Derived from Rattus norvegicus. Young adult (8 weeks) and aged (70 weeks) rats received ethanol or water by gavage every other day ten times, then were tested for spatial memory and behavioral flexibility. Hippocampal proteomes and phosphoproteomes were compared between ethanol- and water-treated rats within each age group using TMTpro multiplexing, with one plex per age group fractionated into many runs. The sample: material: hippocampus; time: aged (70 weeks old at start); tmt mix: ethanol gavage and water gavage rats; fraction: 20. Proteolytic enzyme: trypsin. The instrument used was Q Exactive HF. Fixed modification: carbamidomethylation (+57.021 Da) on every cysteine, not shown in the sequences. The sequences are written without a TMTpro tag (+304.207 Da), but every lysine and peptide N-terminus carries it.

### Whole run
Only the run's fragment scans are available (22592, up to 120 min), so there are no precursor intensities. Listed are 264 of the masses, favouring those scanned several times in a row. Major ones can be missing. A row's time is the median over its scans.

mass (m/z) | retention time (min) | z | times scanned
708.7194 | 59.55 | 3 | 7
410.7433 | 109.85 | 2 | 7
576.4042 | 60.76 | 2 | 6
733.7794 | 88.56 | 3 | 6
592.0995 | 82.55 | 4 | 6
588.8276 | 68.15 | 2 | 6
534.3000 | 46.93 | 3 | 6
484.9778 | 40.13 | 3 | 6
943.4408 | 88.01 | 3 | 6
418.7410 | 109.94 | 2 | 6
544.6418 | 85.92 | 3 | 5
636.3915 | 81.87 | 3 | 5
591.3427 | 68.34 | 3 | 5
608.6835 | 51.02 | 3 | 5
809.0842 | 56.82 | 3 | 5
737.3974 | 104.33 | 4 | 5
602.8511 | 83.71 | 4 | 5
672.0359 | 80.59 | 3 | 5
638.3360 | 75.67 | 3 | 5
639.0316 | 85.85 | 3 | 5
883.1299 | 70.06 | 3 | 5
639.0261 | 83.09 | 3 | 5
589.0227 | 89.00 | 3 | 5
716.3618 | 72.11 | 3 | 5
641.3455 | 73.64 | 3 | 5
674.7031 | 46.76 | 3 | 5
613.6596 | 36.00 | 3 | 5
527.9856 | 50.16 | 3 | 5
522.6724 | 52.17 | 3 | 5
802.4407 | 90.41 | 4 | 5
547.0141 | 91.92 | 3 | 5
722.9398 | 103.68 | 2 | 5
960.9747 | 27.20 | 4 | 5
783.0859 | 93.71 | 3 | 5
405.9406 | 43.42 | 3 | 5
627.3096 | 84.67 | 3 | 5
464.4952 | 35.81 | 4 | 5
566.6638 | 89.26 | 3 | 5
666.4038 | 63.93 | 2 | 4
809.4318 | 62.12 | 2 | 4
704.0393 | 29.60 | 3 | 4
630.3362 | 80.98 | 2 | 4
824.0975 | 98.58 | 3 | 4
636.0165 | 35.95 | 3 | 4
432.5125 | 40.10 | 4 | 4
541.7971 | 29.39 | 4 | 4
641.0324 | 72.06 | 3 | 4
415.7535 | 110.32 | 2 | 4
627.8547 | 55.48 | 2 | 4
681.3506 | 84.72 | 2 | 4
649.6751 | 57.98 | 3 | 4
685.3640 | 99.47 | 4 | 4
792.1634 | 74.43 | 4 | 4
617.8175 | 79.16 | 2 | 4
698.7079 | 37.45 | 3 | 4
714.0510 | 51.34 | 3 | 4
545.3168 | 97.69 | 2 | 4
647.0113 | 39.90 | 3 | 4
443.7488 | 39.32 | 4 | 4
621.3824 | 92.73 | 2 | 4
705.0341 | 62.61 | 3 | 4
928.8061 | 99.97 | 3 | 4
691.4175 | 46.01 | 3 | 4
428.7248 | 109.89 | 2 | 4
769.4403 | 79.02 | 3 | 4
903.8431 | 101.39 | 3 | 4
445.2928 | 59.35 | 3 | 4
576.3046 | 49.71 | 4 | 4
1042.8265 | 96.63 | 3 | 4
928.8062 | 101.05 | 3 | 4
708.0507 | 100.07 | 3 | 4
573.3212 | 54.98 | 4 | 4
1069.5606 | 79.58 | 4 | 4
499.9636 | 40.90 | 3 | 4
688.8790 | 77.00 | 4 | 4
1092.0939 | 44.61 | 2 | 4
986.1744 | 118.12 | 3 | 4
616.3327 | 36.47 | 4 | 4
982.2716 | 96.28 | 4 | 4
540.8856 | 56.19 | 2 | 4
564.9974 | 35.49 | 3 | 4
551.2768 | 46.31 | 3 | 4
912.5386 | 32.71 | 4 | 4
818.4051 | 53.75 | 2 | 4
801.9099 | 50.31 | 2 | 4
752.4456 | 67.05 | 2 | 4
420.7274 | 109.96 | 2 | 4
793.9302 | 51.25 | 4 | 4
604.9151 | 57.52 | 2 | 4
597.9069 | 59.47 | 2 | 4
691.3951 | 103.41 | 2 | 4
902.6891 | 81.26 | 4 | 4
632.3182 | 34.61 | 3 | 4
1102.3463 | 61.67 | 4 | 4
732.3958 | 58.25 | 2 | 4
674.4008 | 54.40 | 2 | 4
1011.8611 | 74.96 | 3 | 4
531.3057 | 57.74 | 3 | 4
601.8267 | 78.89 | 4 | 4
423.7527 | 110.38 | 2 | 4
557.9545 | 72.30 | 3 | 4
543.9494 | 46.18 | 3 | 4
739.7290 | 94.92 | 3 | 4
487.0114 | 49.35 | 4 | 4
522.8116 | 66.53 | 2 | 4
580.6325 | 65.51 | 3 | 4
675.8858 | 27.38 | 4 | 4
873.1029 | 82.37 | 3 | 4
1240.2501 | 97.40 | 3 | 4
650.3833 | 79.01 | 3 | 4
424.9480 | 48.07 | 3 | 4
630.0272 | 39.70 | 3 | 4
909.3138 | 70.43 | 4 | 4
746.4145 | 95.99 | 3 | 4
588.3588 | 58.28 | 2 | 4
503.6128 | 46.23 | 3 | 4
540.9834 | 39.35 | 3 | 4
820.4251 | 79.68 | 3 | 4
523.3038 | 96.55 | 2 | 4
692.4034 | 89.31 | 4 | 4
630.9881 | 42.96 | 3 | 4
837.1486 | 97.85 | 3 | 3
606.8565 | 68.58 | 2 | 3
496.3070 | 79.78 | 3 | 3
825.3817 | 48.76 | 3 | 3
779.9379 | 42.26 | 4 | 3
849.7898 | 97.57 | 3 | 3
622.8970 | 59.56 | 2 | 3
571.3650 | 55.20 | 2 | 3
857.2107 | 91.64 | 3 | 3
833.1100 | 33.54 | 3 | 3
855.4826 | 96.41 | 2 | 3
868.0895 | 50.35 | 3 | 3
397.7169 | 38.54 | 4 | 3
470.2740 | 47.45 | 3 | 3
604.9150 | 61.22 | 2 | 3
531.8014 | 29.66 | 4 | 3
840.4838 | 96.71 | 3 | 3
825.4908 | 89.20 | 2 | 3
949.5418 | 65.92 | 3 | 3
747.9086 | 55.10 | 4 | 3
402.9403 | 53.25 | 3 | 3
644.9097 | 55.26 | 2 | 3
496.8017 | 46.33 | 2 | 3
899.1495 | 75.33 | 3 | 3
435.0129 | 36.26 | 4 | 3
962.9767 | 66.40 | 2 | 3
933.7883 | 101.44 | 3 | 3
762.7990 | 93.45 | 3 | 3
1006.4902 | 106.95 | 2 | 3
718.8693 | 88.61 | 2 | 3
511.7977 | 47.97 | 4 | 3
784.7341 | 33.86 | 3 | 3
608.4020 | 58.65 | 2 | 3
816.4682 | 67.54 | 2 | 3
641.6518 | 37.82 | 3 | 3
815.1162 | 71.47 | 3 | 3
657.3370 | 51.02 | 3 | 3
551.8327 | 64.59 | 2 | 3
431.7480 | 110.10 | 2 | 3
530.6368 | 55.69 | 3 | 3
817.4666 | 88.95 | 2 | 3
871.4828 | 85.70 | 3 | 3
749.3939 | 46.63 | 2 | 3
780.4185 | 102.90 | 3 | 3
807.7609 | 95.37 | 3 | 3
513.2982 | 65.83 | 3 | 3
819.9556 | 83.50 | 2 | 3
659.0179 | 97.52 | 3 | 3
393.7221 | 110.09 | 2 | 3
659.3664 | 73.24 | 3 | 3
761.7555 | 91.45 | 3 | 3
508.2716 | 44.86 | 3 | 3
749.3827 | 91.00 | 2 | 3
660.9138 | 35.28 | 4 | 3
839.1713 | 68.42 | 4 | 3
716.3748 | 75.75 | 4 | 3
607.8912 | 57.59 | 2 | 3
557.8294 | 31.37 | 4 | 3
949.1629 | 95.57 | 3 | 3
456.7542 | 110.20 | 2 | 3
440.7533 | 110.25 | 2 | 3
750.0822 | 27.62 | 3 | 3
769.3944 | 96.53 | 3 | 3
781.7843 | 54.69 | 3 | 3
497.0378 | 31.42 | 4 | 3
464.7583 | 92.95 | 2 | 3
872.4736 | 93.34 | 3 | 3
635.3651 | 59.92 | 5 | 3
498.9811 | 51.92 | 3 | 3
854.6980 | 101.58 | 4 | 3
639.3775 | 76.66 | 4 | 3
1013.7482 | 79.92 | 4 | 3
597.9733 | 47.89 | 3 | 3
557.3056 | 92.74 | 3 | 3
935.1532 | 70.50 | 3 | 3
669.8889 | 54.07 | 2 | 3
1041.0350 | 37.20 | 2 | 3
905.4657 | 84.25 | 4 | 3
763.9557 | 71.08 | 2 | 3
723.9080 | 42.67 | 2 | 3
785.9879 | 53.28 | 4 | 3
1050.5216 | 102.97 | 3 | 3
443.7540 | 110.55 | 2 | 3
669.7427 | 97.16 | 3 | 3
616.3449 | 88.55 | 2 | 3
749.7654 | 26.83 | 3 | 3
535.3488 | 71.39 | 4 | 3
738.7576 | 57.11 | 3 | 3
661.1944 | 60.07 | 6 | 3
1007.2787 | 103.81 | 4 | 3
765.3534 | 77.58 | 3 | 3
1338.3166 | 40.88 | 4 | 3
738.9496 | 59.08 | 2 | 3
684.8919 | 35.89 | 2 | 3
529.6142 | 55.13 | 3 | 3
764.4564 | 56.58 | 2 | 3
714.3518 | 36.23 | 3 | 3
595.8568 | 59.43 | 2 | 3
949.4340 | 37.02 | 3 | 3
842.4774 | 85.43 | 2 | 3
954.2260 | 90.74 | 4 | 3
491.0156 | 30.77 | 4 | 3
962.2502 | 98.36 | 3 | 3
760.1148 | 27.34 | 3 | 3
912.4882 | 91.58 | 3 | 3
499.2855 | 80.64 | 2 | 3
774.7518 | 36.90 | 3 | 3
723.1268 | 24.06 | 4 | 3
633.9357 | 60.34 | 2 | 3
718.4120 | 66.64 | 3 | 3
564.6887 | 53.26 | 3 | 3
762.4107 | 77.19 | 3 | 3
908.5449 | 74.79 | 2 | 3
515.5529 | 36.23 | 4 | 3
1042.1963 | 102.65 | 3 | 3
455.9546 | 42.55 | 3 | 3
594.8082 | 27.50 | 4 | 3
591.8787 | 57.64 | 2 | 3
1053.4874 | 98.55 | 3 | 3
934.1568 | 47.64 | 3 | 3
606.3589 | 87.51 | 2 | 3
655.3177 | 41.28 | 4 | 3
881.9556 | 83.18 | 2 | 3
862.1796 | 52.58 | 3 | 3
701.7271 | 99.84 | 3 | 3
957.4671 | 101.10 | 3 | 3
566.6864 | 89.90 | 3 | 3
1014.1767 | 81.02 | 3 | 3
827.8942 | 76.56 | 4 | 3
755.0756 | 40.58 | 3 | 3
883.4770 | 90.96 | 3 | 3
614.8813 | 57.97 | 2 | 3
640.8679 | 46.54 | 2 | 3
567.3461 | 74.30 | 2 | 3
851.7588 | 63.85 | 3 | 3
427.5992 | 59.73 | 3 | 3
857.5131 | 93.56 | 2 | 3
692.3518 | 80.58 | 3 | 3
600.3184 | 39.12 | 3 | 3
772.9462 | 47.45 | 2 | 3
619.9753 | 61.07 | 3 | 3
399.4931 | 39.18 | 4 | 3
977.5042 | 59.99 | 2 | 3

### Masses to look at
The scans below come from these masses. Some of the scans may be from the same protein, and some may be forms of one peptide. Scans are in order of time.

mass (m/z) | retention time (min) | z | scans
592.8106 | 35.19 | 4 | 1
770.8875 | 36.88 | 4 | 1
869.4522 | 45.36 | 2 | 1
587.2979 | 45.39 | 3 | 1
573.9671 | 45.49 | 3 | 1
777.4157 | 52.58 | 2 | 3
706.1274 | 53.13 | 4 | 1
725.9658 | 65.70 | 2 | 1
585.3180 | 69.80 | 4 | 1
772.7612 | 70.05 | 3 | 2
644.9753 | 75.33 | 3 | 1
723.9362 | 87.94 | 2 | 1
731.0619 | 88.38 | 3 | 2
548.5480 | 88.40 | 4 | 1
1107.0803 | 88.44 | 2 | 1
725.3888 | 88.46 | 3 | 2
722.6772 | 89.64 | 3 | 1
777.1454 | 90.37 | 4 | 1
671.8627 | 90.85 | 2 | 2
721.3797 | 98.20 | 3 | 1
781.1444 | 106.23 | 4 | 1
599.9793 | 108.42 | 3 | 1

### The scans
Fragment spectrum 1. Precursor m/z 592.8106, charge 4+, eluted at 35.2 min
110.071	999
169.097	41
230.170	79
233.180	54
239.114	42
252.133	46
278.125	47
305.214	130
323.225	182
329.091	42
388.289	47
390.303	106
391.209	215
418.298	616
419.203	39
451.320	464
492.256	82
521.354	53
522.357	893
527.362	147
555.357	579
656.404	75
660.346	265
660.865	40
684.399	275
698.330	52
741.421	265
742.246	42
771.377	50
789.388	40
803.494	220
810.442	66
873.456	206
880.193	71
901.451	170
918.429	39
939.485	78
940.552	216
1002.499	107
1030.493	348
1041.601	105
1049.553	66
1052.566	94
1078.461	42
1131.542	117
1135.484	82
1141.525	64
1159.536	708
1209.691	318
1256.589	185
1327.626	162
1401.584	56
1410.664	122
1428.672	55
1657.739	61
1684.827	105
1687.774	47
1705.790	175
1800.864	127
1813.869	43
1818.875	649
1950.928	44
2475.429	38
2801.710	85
Hits:
#1 IHEGCEEPATHN(-17.03)ALAK, 0.70
From: Clathrin heavy chain 1 (Cltc, P11442), if the peptide is right
Peak assignments: 110.071: immonium H, 169.097: int. PA, 239.114: int. TH, 305.214: tag ion, 390.303: a1, 418.298: b1, 419.203: int. HN(-17.03)AL, 451.320: y1, 522.357: y2, 527.362: a2, 555.357: b2, 656.404: a3, 660.865: y10-18^2+, 684.399: b3, 741.421: b4, 803.494: y5, 873.456: a5, 901.451: b5, 940.552: y6, 1002.499: a6, 1030.493: b6, 1041.601: y7, 1131.542: a7, 1141.525: b7-18, 1159.536: b7, 1209.691: y9, 1256.589: b8, 1327.626: b9, 1410.664: b10-18, 1428.672: b10, 1684.827: y13, 1813.869: y14, 1950.928: y15

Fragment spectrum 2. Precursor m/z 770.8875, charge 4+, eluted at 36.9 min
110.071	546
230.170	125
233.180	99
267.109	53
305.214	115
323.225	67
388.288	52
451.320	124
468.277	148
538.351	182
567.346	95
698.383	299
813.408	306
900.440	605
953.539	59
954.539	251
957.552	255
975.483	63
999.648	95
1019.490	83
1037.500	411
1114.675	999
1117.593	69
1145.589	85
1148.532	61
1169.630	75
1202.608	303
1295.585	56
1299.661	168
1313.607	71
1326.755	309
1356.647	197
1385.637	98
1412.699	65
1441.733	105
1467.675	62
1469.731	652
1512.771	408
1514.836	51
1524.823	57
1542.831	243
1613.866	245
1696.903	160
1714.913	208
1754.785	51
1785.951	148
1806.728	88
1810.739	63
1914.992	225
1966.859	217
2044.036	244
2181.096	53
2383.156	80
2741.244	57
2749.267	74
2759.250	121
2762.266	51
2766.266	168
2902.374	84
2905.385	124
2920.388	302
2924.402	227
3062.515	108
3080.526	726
Hits:
#1 YVKDPDSEATAEEHSDCSK, 0.99
From: Centrosomal protein of 97 kDa (Cep97, D4AC95)
Peak assignments: 110.071: immonium H, 267.109: int. EH, 305.214: tag ion, 451.320: y1, 468.277: b1, 538.351: y2, 567.346: b2, 698.383: y3, 813.408: y4, 900.440: y5, 999.648: b3, 1019.490: y6-18, 1037.500: y6, 1114.675: b4, 1148.532: y7-18, 1295.585: y8, 1326.755: b6, 1467.675: y10, 1514.836: a8, 1524.823: b8-18, 1542.831: b8, 1613.866: b9, 1696.903: b10-18, 1714.913: b10, 1754.785: y13, 1785.951: b11, 1914.992: b12, 1966.859: y15, 2044.036: b13, 2181.096: b14, 2383.156: b16, 3080.526: parent

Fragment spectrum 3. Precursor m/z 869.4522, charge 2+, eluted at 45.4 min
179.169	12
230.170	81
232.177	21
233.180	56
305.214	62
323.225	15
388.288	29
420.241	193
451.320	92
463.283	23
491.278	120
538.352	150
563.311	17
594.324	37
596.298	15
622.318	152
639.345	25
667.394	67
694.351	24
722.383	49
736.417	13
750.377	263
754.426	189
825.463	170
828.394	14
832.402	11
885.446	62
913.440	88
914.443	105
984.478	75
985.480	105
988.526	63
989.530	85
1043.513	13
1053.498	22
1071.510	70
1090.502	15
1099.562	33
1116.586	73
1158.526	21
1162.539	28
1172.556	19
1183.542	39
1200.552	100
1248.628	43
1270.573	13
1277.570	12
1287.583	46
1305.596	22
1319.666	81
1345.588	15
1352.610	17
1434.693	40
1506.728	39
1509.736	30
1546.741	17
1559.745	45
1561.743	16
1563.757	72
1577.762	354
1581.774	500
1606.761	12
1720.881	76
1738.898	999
Hits:
#1 DAMQYASESK, 0.99
From: Clathrin heavy chain 1 (Cltc, P11442)
Peak assignments: 305.214: tag ion, 420.241: b1, 451.320: y1, 463.283: a2, 491.278: b2, 538.352: y2, 594.324: a3, 622.318: b3, 667.394: y3, 722.383: a4, 736.417: y4-18, 750.377: b4, 754.426: y4, 825.463: y5, 885.446: a5, 913.440: b5, 984.478: b6, 988.526: y6, 1043.513: a7, 1053.498: b7-18, 1071.510: b7, 1099.562: y7-17, 1116.586: y7, 1172.556: a8, 1200.552: b8, 1287.583: b9

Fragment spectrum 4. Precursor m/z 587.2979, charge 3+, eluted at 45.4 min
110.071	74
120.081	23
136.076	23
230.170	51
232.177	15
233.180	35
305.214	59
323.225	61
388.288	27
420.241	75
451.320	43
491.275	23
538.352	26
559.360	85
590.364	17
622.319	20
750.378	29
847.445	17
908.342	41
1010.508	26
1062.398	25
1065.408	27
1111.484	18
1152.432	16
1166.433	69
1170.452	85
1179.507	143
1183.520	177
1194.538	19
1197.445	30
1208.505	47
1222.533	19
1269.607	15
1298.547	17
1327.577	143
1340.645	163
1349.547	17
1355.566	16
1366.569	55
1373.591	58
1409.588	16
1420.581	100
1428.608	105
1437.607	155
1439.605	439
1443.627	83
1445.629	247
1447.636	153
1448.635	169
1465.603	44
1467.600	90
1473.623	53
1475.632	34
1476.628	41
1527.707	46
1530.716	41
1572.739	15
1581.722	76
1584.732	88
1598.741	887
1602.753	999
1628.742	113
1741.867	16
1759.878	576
Hits:
#1 DAMQYASESK, carrying a sodium ion in place of a proton (+21.982 Da) at an undetermined site, 0.40
From: Clathrin heavy chain 1 (Cltc, P11442), if the peptide is right
Peak assignments: 136.076: immonium Y, 305.214: tag ion, 420.241: b1, 451.320: y1, 491.275: b2, 538.352: y2, 622.319: b3, 750.378: b4, 847.445: y5, 1010.508: y6, 1194.538: a8, 1222.533: b8, 1269.607: y8, 1340.645: y9, 1759.878: parent

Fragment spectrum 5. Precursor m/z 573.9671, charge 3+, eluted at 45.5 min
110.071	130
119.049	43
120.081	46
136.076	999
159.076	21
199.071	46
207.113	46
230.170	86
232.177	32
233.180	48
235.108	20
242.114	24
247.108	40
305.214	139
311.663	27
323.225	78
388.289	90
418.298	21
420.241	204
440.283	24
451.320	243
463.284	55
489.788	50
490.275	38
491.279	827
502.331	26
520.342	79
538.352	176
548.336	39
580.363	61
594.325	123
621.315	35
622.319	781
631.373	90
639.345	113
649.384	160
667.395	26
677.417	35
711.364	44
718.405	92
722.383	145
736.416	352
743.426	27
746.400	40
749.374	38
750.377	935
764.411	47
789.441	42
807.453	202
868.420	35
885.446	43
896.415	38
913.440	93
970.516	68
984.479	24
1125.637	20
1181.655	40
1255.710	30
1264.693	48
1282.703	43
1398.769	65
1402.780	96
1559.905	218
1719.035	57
Hits: not identified

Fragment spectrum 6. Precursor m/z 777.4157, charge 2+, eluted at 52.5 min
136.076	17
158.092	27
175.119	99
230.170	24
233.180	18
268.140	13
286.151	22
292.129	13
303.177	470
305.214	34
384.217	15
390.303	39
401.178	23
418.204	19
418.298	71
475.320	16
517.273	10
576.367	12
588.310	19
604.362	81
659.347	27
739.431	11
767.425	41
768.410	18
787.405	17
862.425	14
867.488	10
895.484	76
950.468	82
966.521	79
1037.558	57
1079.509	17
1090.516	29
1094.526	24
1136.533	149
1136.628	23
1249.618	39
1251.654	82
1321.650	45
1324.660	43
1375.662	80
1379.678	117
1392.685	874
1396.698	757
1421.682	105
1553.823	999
Hits:
#1 LGEYQAAVDGAR, 0.99
From: Clathrin heavy chain 1 (Cltc, P11442)
Peak assignments: 136.076: immonium Y, 158.092: y1-17, 175.119: y1, 286.151: y3-17, 303.177: y3, 305.214: tag ion, 390.303: a1, 401.178: y4-17, 418.204: y4, 418.298: b1, 475.320: b2, 517.273: y5, 576.367: a3, 588.310: y6, 604.362: b3, 659.347: y7, 739.431: a4, 767.425: b4, 768.410: parent-18^2+, 787.405: y8, 867.488: a5, 895.484: b5, 950.468: y9, 966.521: b6, 1037.558: b7, 1079.509: y10, 1136.533: y11, 1136.628: b8, 1251.654: b9, 1553.823: parent

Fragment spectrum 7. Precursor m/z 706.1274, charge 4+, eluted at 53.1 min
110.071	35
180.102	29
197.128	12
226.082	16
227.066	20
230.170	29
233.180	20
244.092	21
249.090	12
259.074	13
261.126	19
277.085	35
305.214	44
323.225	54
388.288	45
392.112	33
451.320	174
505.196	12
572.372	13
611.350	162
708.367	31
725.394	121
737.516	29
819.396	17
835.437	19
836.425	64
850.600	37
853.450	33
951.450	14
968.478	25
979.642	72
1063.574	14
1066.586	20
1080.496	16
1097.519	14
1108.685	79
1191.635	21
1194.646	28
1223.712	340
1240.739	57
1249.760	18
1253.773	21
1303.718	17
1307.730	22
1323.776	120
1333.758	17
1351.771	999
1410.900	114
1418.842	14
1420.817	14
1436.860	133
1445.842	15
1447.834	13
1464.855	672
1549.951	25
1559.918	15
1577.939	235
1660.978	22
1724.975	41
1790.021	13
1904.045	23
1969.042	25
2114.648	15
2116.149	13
Hits:
#1 KLEEDQIIM(+15.99)EDQNCK, 0.99
From: Myosin-9 (Myh9, Q62812)
Peak assignments: 244.092: int. DQ, 249.090: int. M(+15.99)E-28, 259.074: int. M(+15.99)E-18, 261.126: int. IM(+15.99), 277.085: int. M(+15.99)E, 305.214: tag ion, 392.112: int. M(+15.99)ED, 451.320: y1, 505.196: int. IM(+15.99)ED, 611.350: y2, 708.367: y3-17, 725.394: y3, 737.516: b1, 835.437: y4-18, 836.425: y4-17, 850.600: b2, 853.450: y4, 951.450: y5-17, 968.478: y5, 979.642: b3, 1080.496: y6-17, 1097.519: y6, 1108.685: b4, 1223.712: b5, 1323.776: a6, 1333.758: b6-18, 1351.771: b6, 1436.860: a7, 1447.834: b7-17, 1464.855: b7, 1549.951: a8, 1559.918: b8-18, 1577.939: b8, 1660.978: b9-64, 1724.975: b9, 1790.021: b10-64, 1969.042: b11

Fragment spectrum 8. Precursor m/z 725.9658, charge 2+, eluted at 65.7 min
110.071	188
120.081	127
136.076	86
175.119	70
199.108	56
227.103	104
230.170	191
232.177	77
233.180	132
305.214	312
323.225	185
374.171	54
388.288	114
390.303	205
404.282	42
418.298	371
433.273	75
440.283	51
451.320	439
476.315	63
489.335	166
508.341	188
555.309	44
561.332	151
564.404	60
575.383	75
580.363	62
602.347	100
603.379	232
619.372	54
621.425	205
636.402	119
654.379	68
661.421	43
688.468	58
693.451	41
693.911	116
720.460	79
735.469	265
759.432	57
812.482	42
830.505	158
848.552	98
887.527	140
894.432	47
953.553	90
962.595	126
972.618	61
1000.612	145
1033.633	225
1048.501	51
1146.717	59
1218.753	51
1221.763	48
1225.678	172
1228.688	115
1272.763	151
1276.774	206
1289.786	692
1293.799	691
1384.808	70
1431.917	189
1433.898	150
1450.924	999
Hits:
#1 IANLNGLK, 0.99
From: Dynein axonemal light chain 1 (Dnal1, A0A096MJZ0)
Peak assignments: 305.214: tag ion, 390.303: a1, 418.298: b1, 451.320: y1, 489.335: b2, 564.404: y2, 575.383: a3, 603.379: b3, 621.425: y3, 735.469: y4, 830.505: b5, 848.552: y5, 887.527: b6, 962.595: y6, 972.618: a7, 1000.612: b7, 1033.633: y7, 1450.924: parent

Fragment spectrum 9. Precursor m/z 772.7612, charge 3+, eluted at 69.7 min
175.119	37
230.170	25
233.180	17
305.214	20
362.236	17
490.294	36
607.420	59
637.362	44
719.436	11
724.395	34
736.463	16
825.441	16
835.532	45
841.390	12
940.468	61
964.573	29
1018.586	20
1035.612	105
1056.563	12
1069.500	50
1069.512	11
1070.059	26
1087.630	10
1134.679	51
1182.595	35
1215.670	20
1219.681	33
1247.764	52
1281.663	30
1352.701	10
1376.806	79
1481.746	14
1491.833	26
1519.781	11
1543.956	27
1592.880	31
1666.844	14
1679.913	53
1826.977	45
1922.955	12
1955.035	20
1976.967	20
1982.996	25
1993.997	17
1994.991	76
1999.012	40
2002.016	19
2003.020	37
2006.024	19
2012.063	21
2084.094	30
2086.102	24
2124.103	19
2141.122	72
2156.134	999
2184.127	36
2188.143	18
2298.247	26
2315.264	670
Hits:
#1 GQFSTDELVAEVEKR, 0.99
From: Clathrin heavy chain 1 (Cltc, P11442)
Peak assignments: 175.119: y1, 305.214: tag ion, 362.236: b1, 490.294: b2, 607.420: y2, 637.362: b3, 719.436: y3-17, 724.395: b4, 736.463: y3, 825.441: b5, 835.532: y4, 940.468: b6, 964.573: y5, 1018.586: y6-17, 1035.612: y6, 1069.512: b7, 1134.679: y7, 1182.595: b8, 1247.764: y8, 1281.663: b9, 1352.701: b10, 1376.806: y9, 1481.746: b11, 1491.833: y10, 1592.880: y11, 1679.913: y12, 1826.977: y13, 1955.035: y14

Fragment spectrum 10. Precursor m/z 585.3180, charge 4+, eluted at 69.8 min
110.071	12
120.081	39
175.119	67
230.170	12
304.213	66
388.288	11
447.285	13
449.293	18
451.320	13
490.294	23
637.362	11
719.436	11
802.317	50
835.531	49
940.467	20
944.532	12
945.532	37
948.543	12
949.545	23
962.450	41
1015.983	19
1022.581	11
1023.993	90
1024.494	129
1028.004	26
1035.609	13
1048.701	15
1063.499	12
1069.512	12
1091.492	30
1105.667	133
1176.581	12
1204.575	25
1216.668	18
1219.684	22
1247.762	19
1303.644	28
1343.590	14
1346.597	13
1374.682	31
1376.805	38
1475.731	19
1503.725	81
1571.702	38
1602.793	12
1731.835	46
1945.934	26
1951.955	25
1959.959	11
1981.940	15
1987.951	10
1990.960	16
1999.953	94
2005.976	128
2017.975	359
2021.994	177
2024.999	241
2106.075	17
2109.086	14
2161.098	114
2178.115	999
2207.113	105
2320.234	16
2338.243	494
Hits:
#1 GQFSTDELVAEVEKR plus a sodium ion in place of a proton (+21.982 Da), site not determined, 0.40
From: Clathrin heavy chain 1 (Cltc, P11442), if the peptide is right
Peak assignments: 120.081: immonium F, 175.119: y1, 304.213: y2^2+, 490.294: b2, 637.362: b3, 719.436: y3-17, 835.531: y4, 962.450: b6, 1035.609: y6, 1063.499: a7, 1091.492: b7, 1176.581: a8, 1204.575: b8, 1247.762: y8, 1303.644: b9, 1374.682: b10, 1376.805: y9, 1475.731: a11, 1503.725: b11, 1602.793: b12, 1731.835: b13, 2338.243: parent

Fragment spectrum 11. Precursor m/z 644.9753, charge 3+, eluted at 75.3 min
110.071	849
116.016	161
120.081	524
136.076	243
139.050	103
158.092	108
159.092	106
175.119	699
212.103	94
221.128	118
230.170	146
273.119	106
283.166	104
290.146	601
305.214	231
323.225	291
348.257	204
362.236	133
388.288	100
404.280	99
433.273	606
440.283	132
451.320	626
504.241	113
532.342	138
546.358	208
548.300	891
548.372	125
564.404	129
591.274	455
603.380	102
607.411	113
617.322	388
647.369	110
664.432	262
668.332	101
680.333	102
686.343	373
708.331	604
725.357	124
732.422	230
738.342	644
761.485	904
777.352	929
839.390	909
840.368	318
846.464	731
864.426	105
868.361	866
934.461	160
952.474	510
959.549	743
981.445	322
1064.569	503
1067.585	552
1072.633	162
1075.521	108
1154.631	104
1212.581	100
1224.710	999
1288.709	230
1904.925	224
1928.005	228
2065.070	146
Hits:
#1 GADCCLLTFSVDDR, 0.99
From: small monomeric GTPase (Rab9b, D3ZP15)
Peak assignments: 120.081: immonium F, 158.092: y1-17, 175.119: y1, 273.119: y2-17, 290.146: y2, 305.214: tag ion, 362.236: b1, 433.273: b2, 504.241: y4, 548.300: b3, 591.274: y5, 680.333: a4, 708.331: b4, 738.342: y6, 839.390: y7, 840.368: a5, 868.361: b5, 934.461: y8-18, 952.474: y8, 981.445: b6

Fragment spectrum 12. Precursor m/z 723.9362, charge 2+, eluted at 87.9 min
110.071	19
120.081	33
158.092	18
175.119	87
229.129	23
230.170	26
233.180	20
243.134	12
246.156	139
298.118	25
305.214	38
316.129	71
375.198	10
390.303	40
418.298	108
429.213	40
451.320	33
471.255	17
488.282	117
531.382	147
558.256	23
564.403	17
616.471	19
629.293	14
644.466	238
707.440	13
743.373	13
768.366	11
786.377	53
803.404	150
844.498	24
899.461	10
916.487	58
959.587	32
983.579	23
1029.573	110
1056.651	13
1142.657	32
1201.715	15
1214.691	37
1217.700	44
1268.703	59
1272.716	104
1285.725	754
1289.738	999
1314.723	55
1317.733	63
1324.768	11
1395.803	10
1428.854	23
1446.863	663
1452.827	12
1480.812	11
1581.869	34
Hits:
#1 LLLPW(+31.99)LEAR, 0.90
From: Clathrin heavy chain 1 (Cltc, P11442)
Peak assignments: 158.092: y1-17, 175.119: y1, 229.129: y2-17, 246.156: y2, 305.214: tag ion, 375.198: y3, 390.303: a1, 418.298: b1, 429.213: int. LPW(+31.99), 471.255: y4-17, 488.282: y4, 531.382: b2, 558.256: int. PW(+31.99)LE, 616.471: a3, 629.293: int. PW(+31.99)LEA, 644.466: b3, 786.377: y6-17, 803.404: y6, 899.461: y7-17, 916.487: y7, 959.587: b5, 1029.573: y8, 1201.715: b7, 1446.863: parent

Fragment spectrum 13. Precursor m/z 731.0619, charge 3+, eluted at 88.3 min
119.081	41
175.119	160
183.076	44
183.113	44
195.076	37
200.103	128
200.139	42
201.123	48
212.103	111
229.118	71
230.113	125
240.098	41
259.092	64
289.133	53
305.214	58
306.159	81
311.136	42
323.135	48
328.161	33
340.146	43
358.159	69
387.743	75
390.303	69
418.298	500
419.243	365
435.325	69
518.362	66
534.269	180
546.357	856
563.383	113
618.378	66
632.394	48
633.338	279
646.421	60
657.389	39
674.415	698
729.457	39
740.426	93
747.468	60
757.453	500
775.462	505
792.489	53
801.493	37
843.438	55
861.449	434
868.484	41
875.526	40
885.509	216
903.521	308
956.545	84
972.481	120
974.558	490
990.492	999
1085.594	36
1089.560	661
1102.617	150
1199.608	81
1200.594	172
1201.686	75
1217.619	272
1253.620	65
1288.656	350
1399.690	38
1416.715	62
Hits:
#1 LQQTQAQVEEVVDIMR, 0.99
From: Vesicle-associated membrane protein 1 (Vamp1, Q63666)
Peak assignments: 175.119: y1, 200.103: int. QA, 201.123: int. VE-28, 212.103: int. QT-18, 229.118: int. VE, 230.113: int. QT, 259.092: int. EE, 289.133: y2-17, 305.214: tag ion, 306.159: y2, 328.161: int. QAQ, 358.159: int. VEE, 390.303: a1, 418.298: b1, 419.243: y3, 518.362: a2, 534.269: y4, 546.357: b2, 633.338: y5, 646.421: a3, 657.389: b3-17, 674.415: b3, 747.468: a4, 757.453: b4-18, 775.462: b4, 843.438: y7-18, 861.449: y7, 875.526: a5, 885.509: b5-18, 903.521: b5, 956.545: b6-18, 972.481: y8-18, 974.558: b6, 990.492: y8, 1085.594: b7-17, 1089.560: y9, 1102.617: b7, 1199.608: y10-18, 1200.594: y10-17, 1201.686: b8, 1217.619: y10, 1288.656: y11, 1399.690: y12-17, 1416.715: y12

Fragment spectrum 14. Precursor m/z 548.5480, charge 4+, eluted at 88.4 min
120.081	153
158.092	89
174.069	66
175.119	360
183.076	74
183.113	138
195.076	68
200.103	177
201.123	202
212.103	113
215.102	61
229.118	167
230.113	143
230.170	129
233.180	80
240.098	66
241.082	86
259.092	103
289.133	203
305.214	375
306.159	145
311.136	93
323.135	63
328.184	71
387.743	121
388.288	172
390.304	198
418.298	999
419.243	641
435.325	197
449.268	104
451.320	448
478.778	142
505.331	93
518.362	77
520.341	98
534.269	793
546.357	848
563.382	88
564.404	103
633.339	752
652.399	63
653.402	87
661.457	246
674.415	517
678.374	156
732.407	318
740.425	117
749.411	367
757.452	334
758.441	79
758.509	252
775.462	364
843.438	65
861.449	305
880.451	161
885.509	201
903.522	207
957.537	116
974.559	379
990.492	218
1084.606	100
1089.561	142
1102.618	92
Same neutral mass as scan 13, at another charge and at about the same time. The peaks in common include scan 13's y1, y2, y3, y4, y5, y7, y8 and y9.
Hits:
#1 LQQTQAQVEEVVDIMR, 0.99
From: Vesicle-associated membrane protein 1 (Vamp1, Q63666)
Peak assignments: 158.092: y1-17, 175.119: y1, 200.103: int. QA, 201.123: int. VE-28, 212.103: int. QT-18, 215.102: int. VD, 229.118: int. VE, 230.113: int. QT, 241.082: int. EE-18, 259.092: int. EE, 289.133: y2-17, 305.214: tag ion, 306.159: y2, 328.184: int. EVV, 390.304: a1, 418.298: b1, 419.243: y3, 518.362: a2, 534.269: y4, 546.357: b2, 633.339: y5, 674.415: b3, 732.407: y6, 757.452: b4-18, 758.441: b4-17, 775.462: b4, 843.438: y7-18, 861.449: y7, 885.509: b5-18, 903.522: b5, 957.537: b6-17, 974.559: b6, 990.492: y8, 1084.606: b7-18, 1089.561: y9, 1102.618: b7
Further peaks fit a co-eluting peptide: ASTNAMLISAGLPPLK/4 at m/z 548.83, with 451.320: y1, 564.404: y2, 661.457: y3, 678.374: b4, 749.411: b5, 758.509: y4, 880.451: b6

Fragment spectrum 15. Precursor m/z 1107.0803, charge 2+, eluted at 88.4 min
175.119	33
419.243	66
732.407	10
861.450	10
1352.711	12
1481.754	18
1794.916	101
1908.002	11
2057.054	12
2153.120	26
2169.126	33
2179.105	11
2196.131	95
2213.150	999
Hits:
#1 LQQTQAQVEEVVDIMR with a sodium ion in place of a proton (+21.982 Da) (unlocalised), 0.40
From: Vesicle-associated membrane protein 1 (Vamp1, Q63666), if the peptide is right
Peak assignments: 175.119: y1, 419.243: y3, 732.407: y6, 861.450: y7, 1352.711: b9, 1481.754: b10, 1794.916: b13, 1908.002: b14, 2213.150: parent

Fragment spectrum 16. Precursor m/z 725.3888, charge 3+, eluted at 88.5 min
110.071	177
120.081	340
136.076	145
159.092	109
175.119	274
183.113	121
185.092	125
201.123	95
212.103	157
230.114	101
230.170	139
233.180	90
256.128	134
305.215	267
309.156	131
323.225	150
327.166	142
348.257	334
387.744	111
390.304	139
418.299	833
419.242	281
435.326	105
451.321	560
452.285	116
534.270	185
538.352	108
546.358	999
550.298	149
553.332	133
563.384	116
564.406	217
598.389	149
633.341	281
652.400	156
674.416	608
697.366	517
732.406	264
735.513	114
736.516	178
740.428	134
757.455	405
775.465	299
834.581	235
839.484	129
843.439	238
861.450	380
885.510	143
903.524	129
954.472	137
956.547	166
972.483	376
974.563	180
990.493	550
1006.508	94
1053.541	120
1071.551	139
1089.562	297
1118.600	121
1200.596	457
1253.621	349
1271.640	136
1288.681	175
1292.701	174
Compared with scan 14, the neutral mass is about 17.02 Da lighter. Shared peaks include that scan's y1, y3, y4, y5, y6, y7, y8 and y9.
Hits:
#1 LQQTQAQ(-17.03)VEEVVDIMR, 0.75
From: Vesicle-associated membrane protein 1 (Vamp1, Q63666), if the peptide is right
Peak assignments: 175.119: y1, 212.103: int. QT-18, 230.114: int. QT, 305.215: tag ion, 390.304: a1, 418.299: b1, 419.242: y3, 534.270: y4, 546.358: b2, 633.341: y5, 674.416: b3, 732.406: y6, 757.455: b4-18, 775.465: b4, 843.439: y7-18, 861.450: y7, 885.510: b5-18, 903.524: b5, 956.547: b6-18, 972.483: y8-18, 974.563: b6, 990.493: y8, 1071.551: y9-18, 1089.562: y9, 1200.596: y10, 1253.621: y11-18, 1271.640: y11

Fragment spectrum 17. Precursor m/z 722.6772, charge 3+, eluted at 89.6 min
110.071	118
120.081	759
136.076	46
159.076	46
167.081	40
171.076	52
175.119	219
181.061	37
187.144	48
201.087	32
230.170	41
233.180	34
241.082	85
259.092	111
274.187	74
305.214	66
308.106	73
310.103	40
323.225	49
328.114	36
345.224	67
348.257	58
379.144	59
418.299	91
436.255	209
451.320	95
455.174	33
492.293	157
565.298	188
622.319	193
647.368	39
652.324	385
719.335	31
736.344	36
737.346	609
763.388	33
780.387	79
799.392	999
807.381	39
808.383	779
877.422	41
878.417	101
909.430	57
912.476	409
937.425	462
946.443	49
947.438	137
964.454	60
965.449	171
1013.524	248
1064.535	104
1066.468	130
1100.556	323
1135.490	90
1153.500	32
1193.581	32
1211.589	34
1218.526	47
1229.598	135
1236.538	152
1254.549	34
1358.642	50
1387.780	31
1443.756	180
Hits:
#1 MEGN(+0.98)AEESTLFCFAVR, 0.99
From: Clathrin heavy chain 1 (Cltc, P11442)
Peak assignments: 120.081: immonium F, 175.119: y1, 201.087: int. AE, 241.082: int. EE-18, 259.092: int. EE, 274.187: y2, 305.214: tag ion, 308.106: int. FC, 345.224: y3, 379.144: int. CFA, 436.255: b1, 455.174: int. FCF, 492.293: y4, 565.298: b2, 622.319: b3, 652.324: y5, 719.335: b4-18, 737.346: b4, 780.387: a5, 799.392: y6, 808.383: b5, 909.430: a6, 912.476: y7, 937.425: b6, 1013.524: y8, 1066.468: b7, 1100.556: y9, 1135.490: b8-18, 1153.500: b8, 1211.589: y10-18, 1229.598: y10, 1236.538: b9-18, 1254.549: b9, 1358.642: y11

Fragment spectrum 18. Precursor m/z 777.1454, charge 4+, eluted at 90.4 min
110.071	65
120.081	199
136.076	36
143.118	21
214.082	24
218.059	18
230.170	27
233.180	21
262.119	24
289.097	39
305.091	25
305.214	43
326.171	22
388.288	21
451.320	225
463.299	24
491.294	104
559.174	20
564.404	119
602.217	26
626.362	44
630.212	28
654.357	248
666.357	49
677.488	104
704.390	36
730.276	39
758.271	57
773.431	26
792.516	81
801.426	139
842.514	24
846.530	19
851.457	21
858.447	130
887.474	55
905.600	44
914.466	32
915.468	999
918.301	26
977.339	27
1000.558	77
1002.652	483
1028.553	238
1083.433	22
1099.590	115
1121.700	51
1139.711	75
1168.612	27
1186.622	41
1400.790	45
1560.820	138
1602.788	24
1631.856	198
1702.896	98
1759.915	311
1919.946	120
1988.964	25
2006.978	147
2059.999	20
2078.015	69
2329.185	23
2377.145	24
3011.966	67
Hits:
#1 WYFGGLASCGAACCTHPLDLLK, 0.99
From: Mitochondrial dicarboxylate carrier (Slc25a10, O89035)
Peak assignments: 110.071: immonium H, 120.081: immonium F, 136.076: immonium Y, 218.059: int. CG, 262.119: int. FGG, 289.097: int. CGA, 305.091: int. SCG, 305.214: tag ion, 326.171: int. PLD, 451.320: y1, 463.299: a1, 491.294: b1, 559.174: int. CCTH, 564.404: y2, 626.362: a2, 654.357: b2, 677.488: y3, 773.431: a3, 792.516: y4, 801.426: b3, 858.447: b4, 887.474: a5, 905.600: y5, 915.468: b5, 1000.558: a6, 1002.652: y6, 1028.553: b6, 1099.590: b7, 1121.700: y7-18, 1139.711: y7, 1168.612: b8-18, 1186.622: b8, 1400.790: y9, 1560.820: y10, 1631.856: y11, 1702.896: y12, 1759.915: y13, 1919.946: y14, 1988.964: y15-18, 2006.978: y15, 2059.999: y16-18, 2078.015: y16

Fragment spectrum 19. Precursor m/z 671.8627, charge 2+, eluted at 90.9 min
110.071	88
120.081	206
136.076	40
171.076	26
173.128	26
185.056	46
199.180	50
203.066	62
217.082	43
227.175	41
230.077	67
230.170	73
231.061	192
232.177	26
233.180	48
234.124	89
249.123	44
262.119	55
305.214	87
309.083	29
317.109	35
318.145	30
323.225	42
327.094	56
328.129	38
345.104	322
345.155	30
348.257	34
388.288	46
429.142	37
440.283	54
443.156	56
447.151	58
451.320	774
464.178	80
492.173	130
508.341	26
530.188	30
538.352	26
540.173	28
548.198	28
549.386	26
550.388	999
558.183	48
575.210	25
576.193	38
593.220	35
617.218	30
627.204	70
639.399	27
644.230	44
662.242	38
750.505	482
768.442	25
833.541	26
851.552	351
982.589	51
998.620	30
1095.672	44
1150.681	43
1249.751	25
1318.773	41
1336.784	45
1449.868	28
Hits: no confident match

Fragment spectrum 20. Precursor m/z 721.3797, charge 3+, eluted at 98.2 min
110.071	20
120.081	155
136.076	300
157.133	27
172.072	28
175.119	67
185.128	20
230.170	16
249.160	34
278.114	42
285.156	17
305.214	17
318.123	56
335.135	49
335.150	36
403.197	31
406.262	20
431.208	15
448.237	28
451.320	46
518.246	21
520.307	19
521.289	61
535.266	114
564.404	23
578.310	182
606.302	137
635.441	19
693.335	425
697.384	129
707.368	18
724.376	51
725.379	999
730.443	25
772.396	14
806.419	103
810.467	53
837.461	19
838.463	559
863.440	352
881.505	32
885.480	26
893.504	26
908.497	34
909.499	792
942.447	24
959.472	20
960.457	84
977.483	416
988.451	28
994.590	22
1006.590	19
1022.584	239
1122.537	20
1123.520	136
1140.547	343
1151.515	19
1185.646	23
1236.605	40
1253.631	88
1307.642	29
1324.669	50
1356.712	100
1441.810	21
Hits:
#1 TDGFLALYNGLSASLCR, 0.99
From: Mitochondrial dicarboxylate carrier (Slc25a10, O89035)
Peak assignments: 120.081: immonium F, 136.076: immonium Y, 157.133: int. LA-28, 172.072: int. NG, 175.119: y1, 185.128: int. LA, 278.114: int. YN, 285.156: int. NGL, 305.214: tag ion, 318.123: y2-17, 335.135: int. YNG, 335.150: y2, 406.262: b1, 431.208: y3-17, 448.237: y3, 521.289: b2, 535.266: y4, 578.310: b3, 606.302: y5, 693.335: y6, 697.384: a4, 707.368: b4-18, 725.379: b4, 806.419: y7, 810.467: a5, 838.463: b5, 863.440: y8, 881.505: a6, 909.499: b6, 959.472: y9-18, 960.457: y9-17, 977.483: y9, 994.590: a7, 1022.584: b7, 1122.537: y10-18, 1123.520: y10-17, 1140.547: y10, 1185.646: b8, 1236.605: y11-17, 1253.631: y11, 1307.642: y12-17, 1324.669: y12, 1356.712: b10

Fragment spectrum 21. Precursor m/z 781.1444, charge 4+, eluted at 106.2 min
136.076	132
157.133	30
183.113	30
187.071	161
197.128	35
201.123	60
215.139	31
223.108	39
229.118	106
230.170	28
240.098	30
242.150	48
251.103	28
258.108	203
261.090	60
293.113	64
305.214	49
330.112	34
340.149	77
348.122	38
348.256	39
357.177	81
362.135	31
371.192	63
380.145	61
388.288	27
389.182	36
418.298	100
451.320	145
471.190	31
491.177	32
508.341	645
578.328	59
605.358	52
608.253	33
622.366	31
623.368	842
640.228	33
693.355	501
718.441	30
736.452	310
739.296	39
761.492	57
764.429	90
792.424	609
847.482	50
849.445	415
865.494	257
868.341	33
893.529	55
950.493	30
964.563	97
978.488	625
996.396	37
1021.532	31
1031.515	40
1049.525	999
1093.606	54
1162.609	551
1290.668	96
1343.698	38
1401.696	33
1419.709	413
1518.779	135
Hits:
#1 LCDVGEAIQEVMESYEVEIDGK, 0.99
From: Methionine aminopeptidase 2 (Metap2, P38062)
Peak assignments: 136.076: immonium Y, 187.071: int. GE, 201.123: int. EV-28, 223.108: int. SY-28, 229.118: int. EV, 240.098: int. QE-18, 242.150: int. IQ, 251.103: int. SY, 258.108: int. QE, 261.090: int. ME, 293.113: int. YE, 305.214: tag ion, 330.112: int. MES-18, 348.122: int. MES, 357.177: int. QEV, 362.135: int. ESY-18, 371.192: int. IQE, 380.145: int. ESY, 418.298: b1, 451.320: y1, 508.341: y2, 578.328: b2, 605.358: y3-18, 623.368: y3, 693.355: b3, 718.441: y4-18, 736.452: y4, 764.429: a4, 792.424: b4, 847.482: y5-18, 849.445: b5, 865.494: y5, 950.493: a6, 964.563: y6, 978.488: b6, 1021.532: a7, 1031.515: b7-18, 1049.525: b7, 1093.606: y7, 1162.609: b8, 1290.668: b9, 1343.698: y9, 1401.696: b10-18, 1419.709: b10, 1518.779: b11

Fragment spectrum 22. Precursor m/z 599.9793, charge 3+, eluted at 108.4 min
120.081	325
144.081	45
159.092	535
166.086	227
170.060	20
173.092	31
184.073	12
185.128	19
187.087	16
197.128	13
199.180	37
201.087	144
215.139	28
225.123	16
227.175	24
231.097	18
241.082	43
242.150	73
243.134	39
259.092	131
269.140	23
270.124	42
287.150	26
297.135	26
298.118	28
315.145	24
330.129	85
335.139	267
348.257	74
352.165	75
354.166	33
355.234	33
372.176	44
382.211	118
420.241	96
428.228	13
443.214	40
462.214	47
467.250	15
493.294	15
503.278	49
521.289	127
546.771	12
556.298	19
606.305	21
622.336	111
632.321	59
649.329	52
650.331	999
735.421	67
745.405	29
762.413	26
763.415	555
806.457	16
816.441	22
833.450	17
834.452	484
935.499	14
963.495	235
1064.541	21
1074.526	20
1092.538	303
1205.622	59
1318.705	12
Hits:
#1 DTELAEELLQWF, 0.99
From: Clathrin heavy chain 1 (Cltc, P11442)
Peak assignments: 120.081: immonium F, 159.092: immonium W, 166.086: y1, 173.092: int. AE-28, 185.128: int. LA, 199.180: int. LL-28, 201.087: int. AE, 215.139: int. EL-28, 225.123: int. EL-18, 227.175: int. LL, 231.097: int. TE, 241.082: int. EE-18, 242.150: int. LQ, 243.134: int. EL, 259.092: int. EE, 287.150: int. QW-28, 315.145: int. QW, 330.129: int. AEE, 352.165: y2, 354.166: int. EEL-18, 355.234: int. LLQ, 372.176: int. EEL, 420.241: b1, 428.228: int. LQW, 443.214: int. ELAE, 462.214: y3-18, 493.294: a2, 503.278: b2-18, 521.289: b2, 622.336: a3, 632.321: b3-18, 650.331: b3, 735.421: a4, 745.405: b4-18, 763.415: b4, 806.457: a5, 816.441: b5-18, 834.452: b5, 935.499: a6, 963.495: b6, 1064.541: a7, 1074.526: b7-18, 1092.538: b7, 1205.622: b8, 1318.705: b9

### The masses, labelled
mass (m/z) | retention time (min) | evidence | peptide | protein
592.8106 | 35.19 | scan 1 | IHEGCEEPATHN(-17.03)ALAK (uncertain) | Cltc, if the peptide is right
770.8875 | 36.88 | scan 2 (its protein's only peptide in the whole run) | YVKDPDSEATAEEHSDCSK | Cep97 (rests on one peptide)
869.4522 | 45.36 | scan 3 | DAMQYASESK | Cltc
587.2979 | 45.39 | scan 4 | DAMQYASESK plus a sodium ion in place of a proton (+21.982 Da), site not determined (only a guess) | Cltc, if the peptide is right
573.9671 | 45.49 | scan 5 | unknown | -
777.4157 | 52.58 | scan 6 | LGEYQAAVDGAR | Cltc
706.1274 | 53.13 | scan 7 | KLEEDQIIM(+15.99)EDQNCK | Myh9
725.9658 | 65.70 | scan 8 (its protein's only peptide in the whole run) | IANLNGLK | Dnal1 (rests on one peptide)
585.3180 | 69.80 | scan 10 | GQFSTDELVAEVEKR plus a sodium ion in place of a proton (+21.982 Da), site not determined (only a guess) | Cltc, if the peptide is right
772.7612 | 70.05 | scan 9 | GQFSTDELVAEVEKR | Cltc
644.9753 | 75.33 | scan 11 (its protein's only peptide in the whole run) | GADCCLLTFSVDDR | Rab9b (rests on one peptide)
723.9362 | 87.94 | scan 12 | LLLPW(+31.99)LEAR | Cltc
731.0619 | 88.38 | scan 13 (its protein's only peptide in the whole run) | LQQTQAQVEEVVDIMR | Vamp1 (rests on one peptide)
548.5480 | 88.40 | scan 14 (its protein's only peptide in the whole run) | LQQTQAQVEEVVDIMR | Vamp1 (rests on one peptide)
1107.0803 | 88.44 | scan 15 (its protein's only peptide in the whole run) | LQQTQAQVEEVVDIMR plus a sodium ion in place of a proton (+21.982 Da), site not determined (only a guess) | Vamp1, if the peptide is right (rests on one peptide)
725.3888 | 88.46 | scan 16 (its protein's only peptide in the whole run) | LQQTQAQ(-17.03)VEEVVDIMR (uncertain) | Vamp1, if the peptide is right (rests on one peptide)
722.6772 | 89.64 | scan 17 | MEGN(+0.98)AEESTLFCFAVR | Cltc
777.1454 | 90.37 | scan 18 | WYFGGLASCGAACCTHPLDLLK | Slc25a10
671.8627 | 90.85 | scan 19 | unknown | -
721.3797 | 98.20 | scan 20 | TDGFLALYNGLSASLCR | Slc25a10
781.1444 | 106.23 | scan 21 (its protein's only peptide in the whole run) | LCDVGEAIQEVMESYEVEIDGK | Metap2 (rests on one peptide)
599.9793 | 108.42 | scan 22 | DTELAEELLQWF | Cltc

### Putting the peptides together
- Scans 3, 6, 9, 12, 17 and 22: 6 peptides of Clathrin heavy chain 1 (Cltc, P11442). These scans cover residues 206-221, 838-852, 857-865, 1234-1245 and 1536-1557 of its 1675 residues. Scans 1, 4 and 10 may belong here too.
- Scans 18 and 20: 2 peptides of Mitochondrial dicarboxylate carrier (Slc25a10, O89035). These scans cover residues 9-30 and 53-69 of its 286 residues.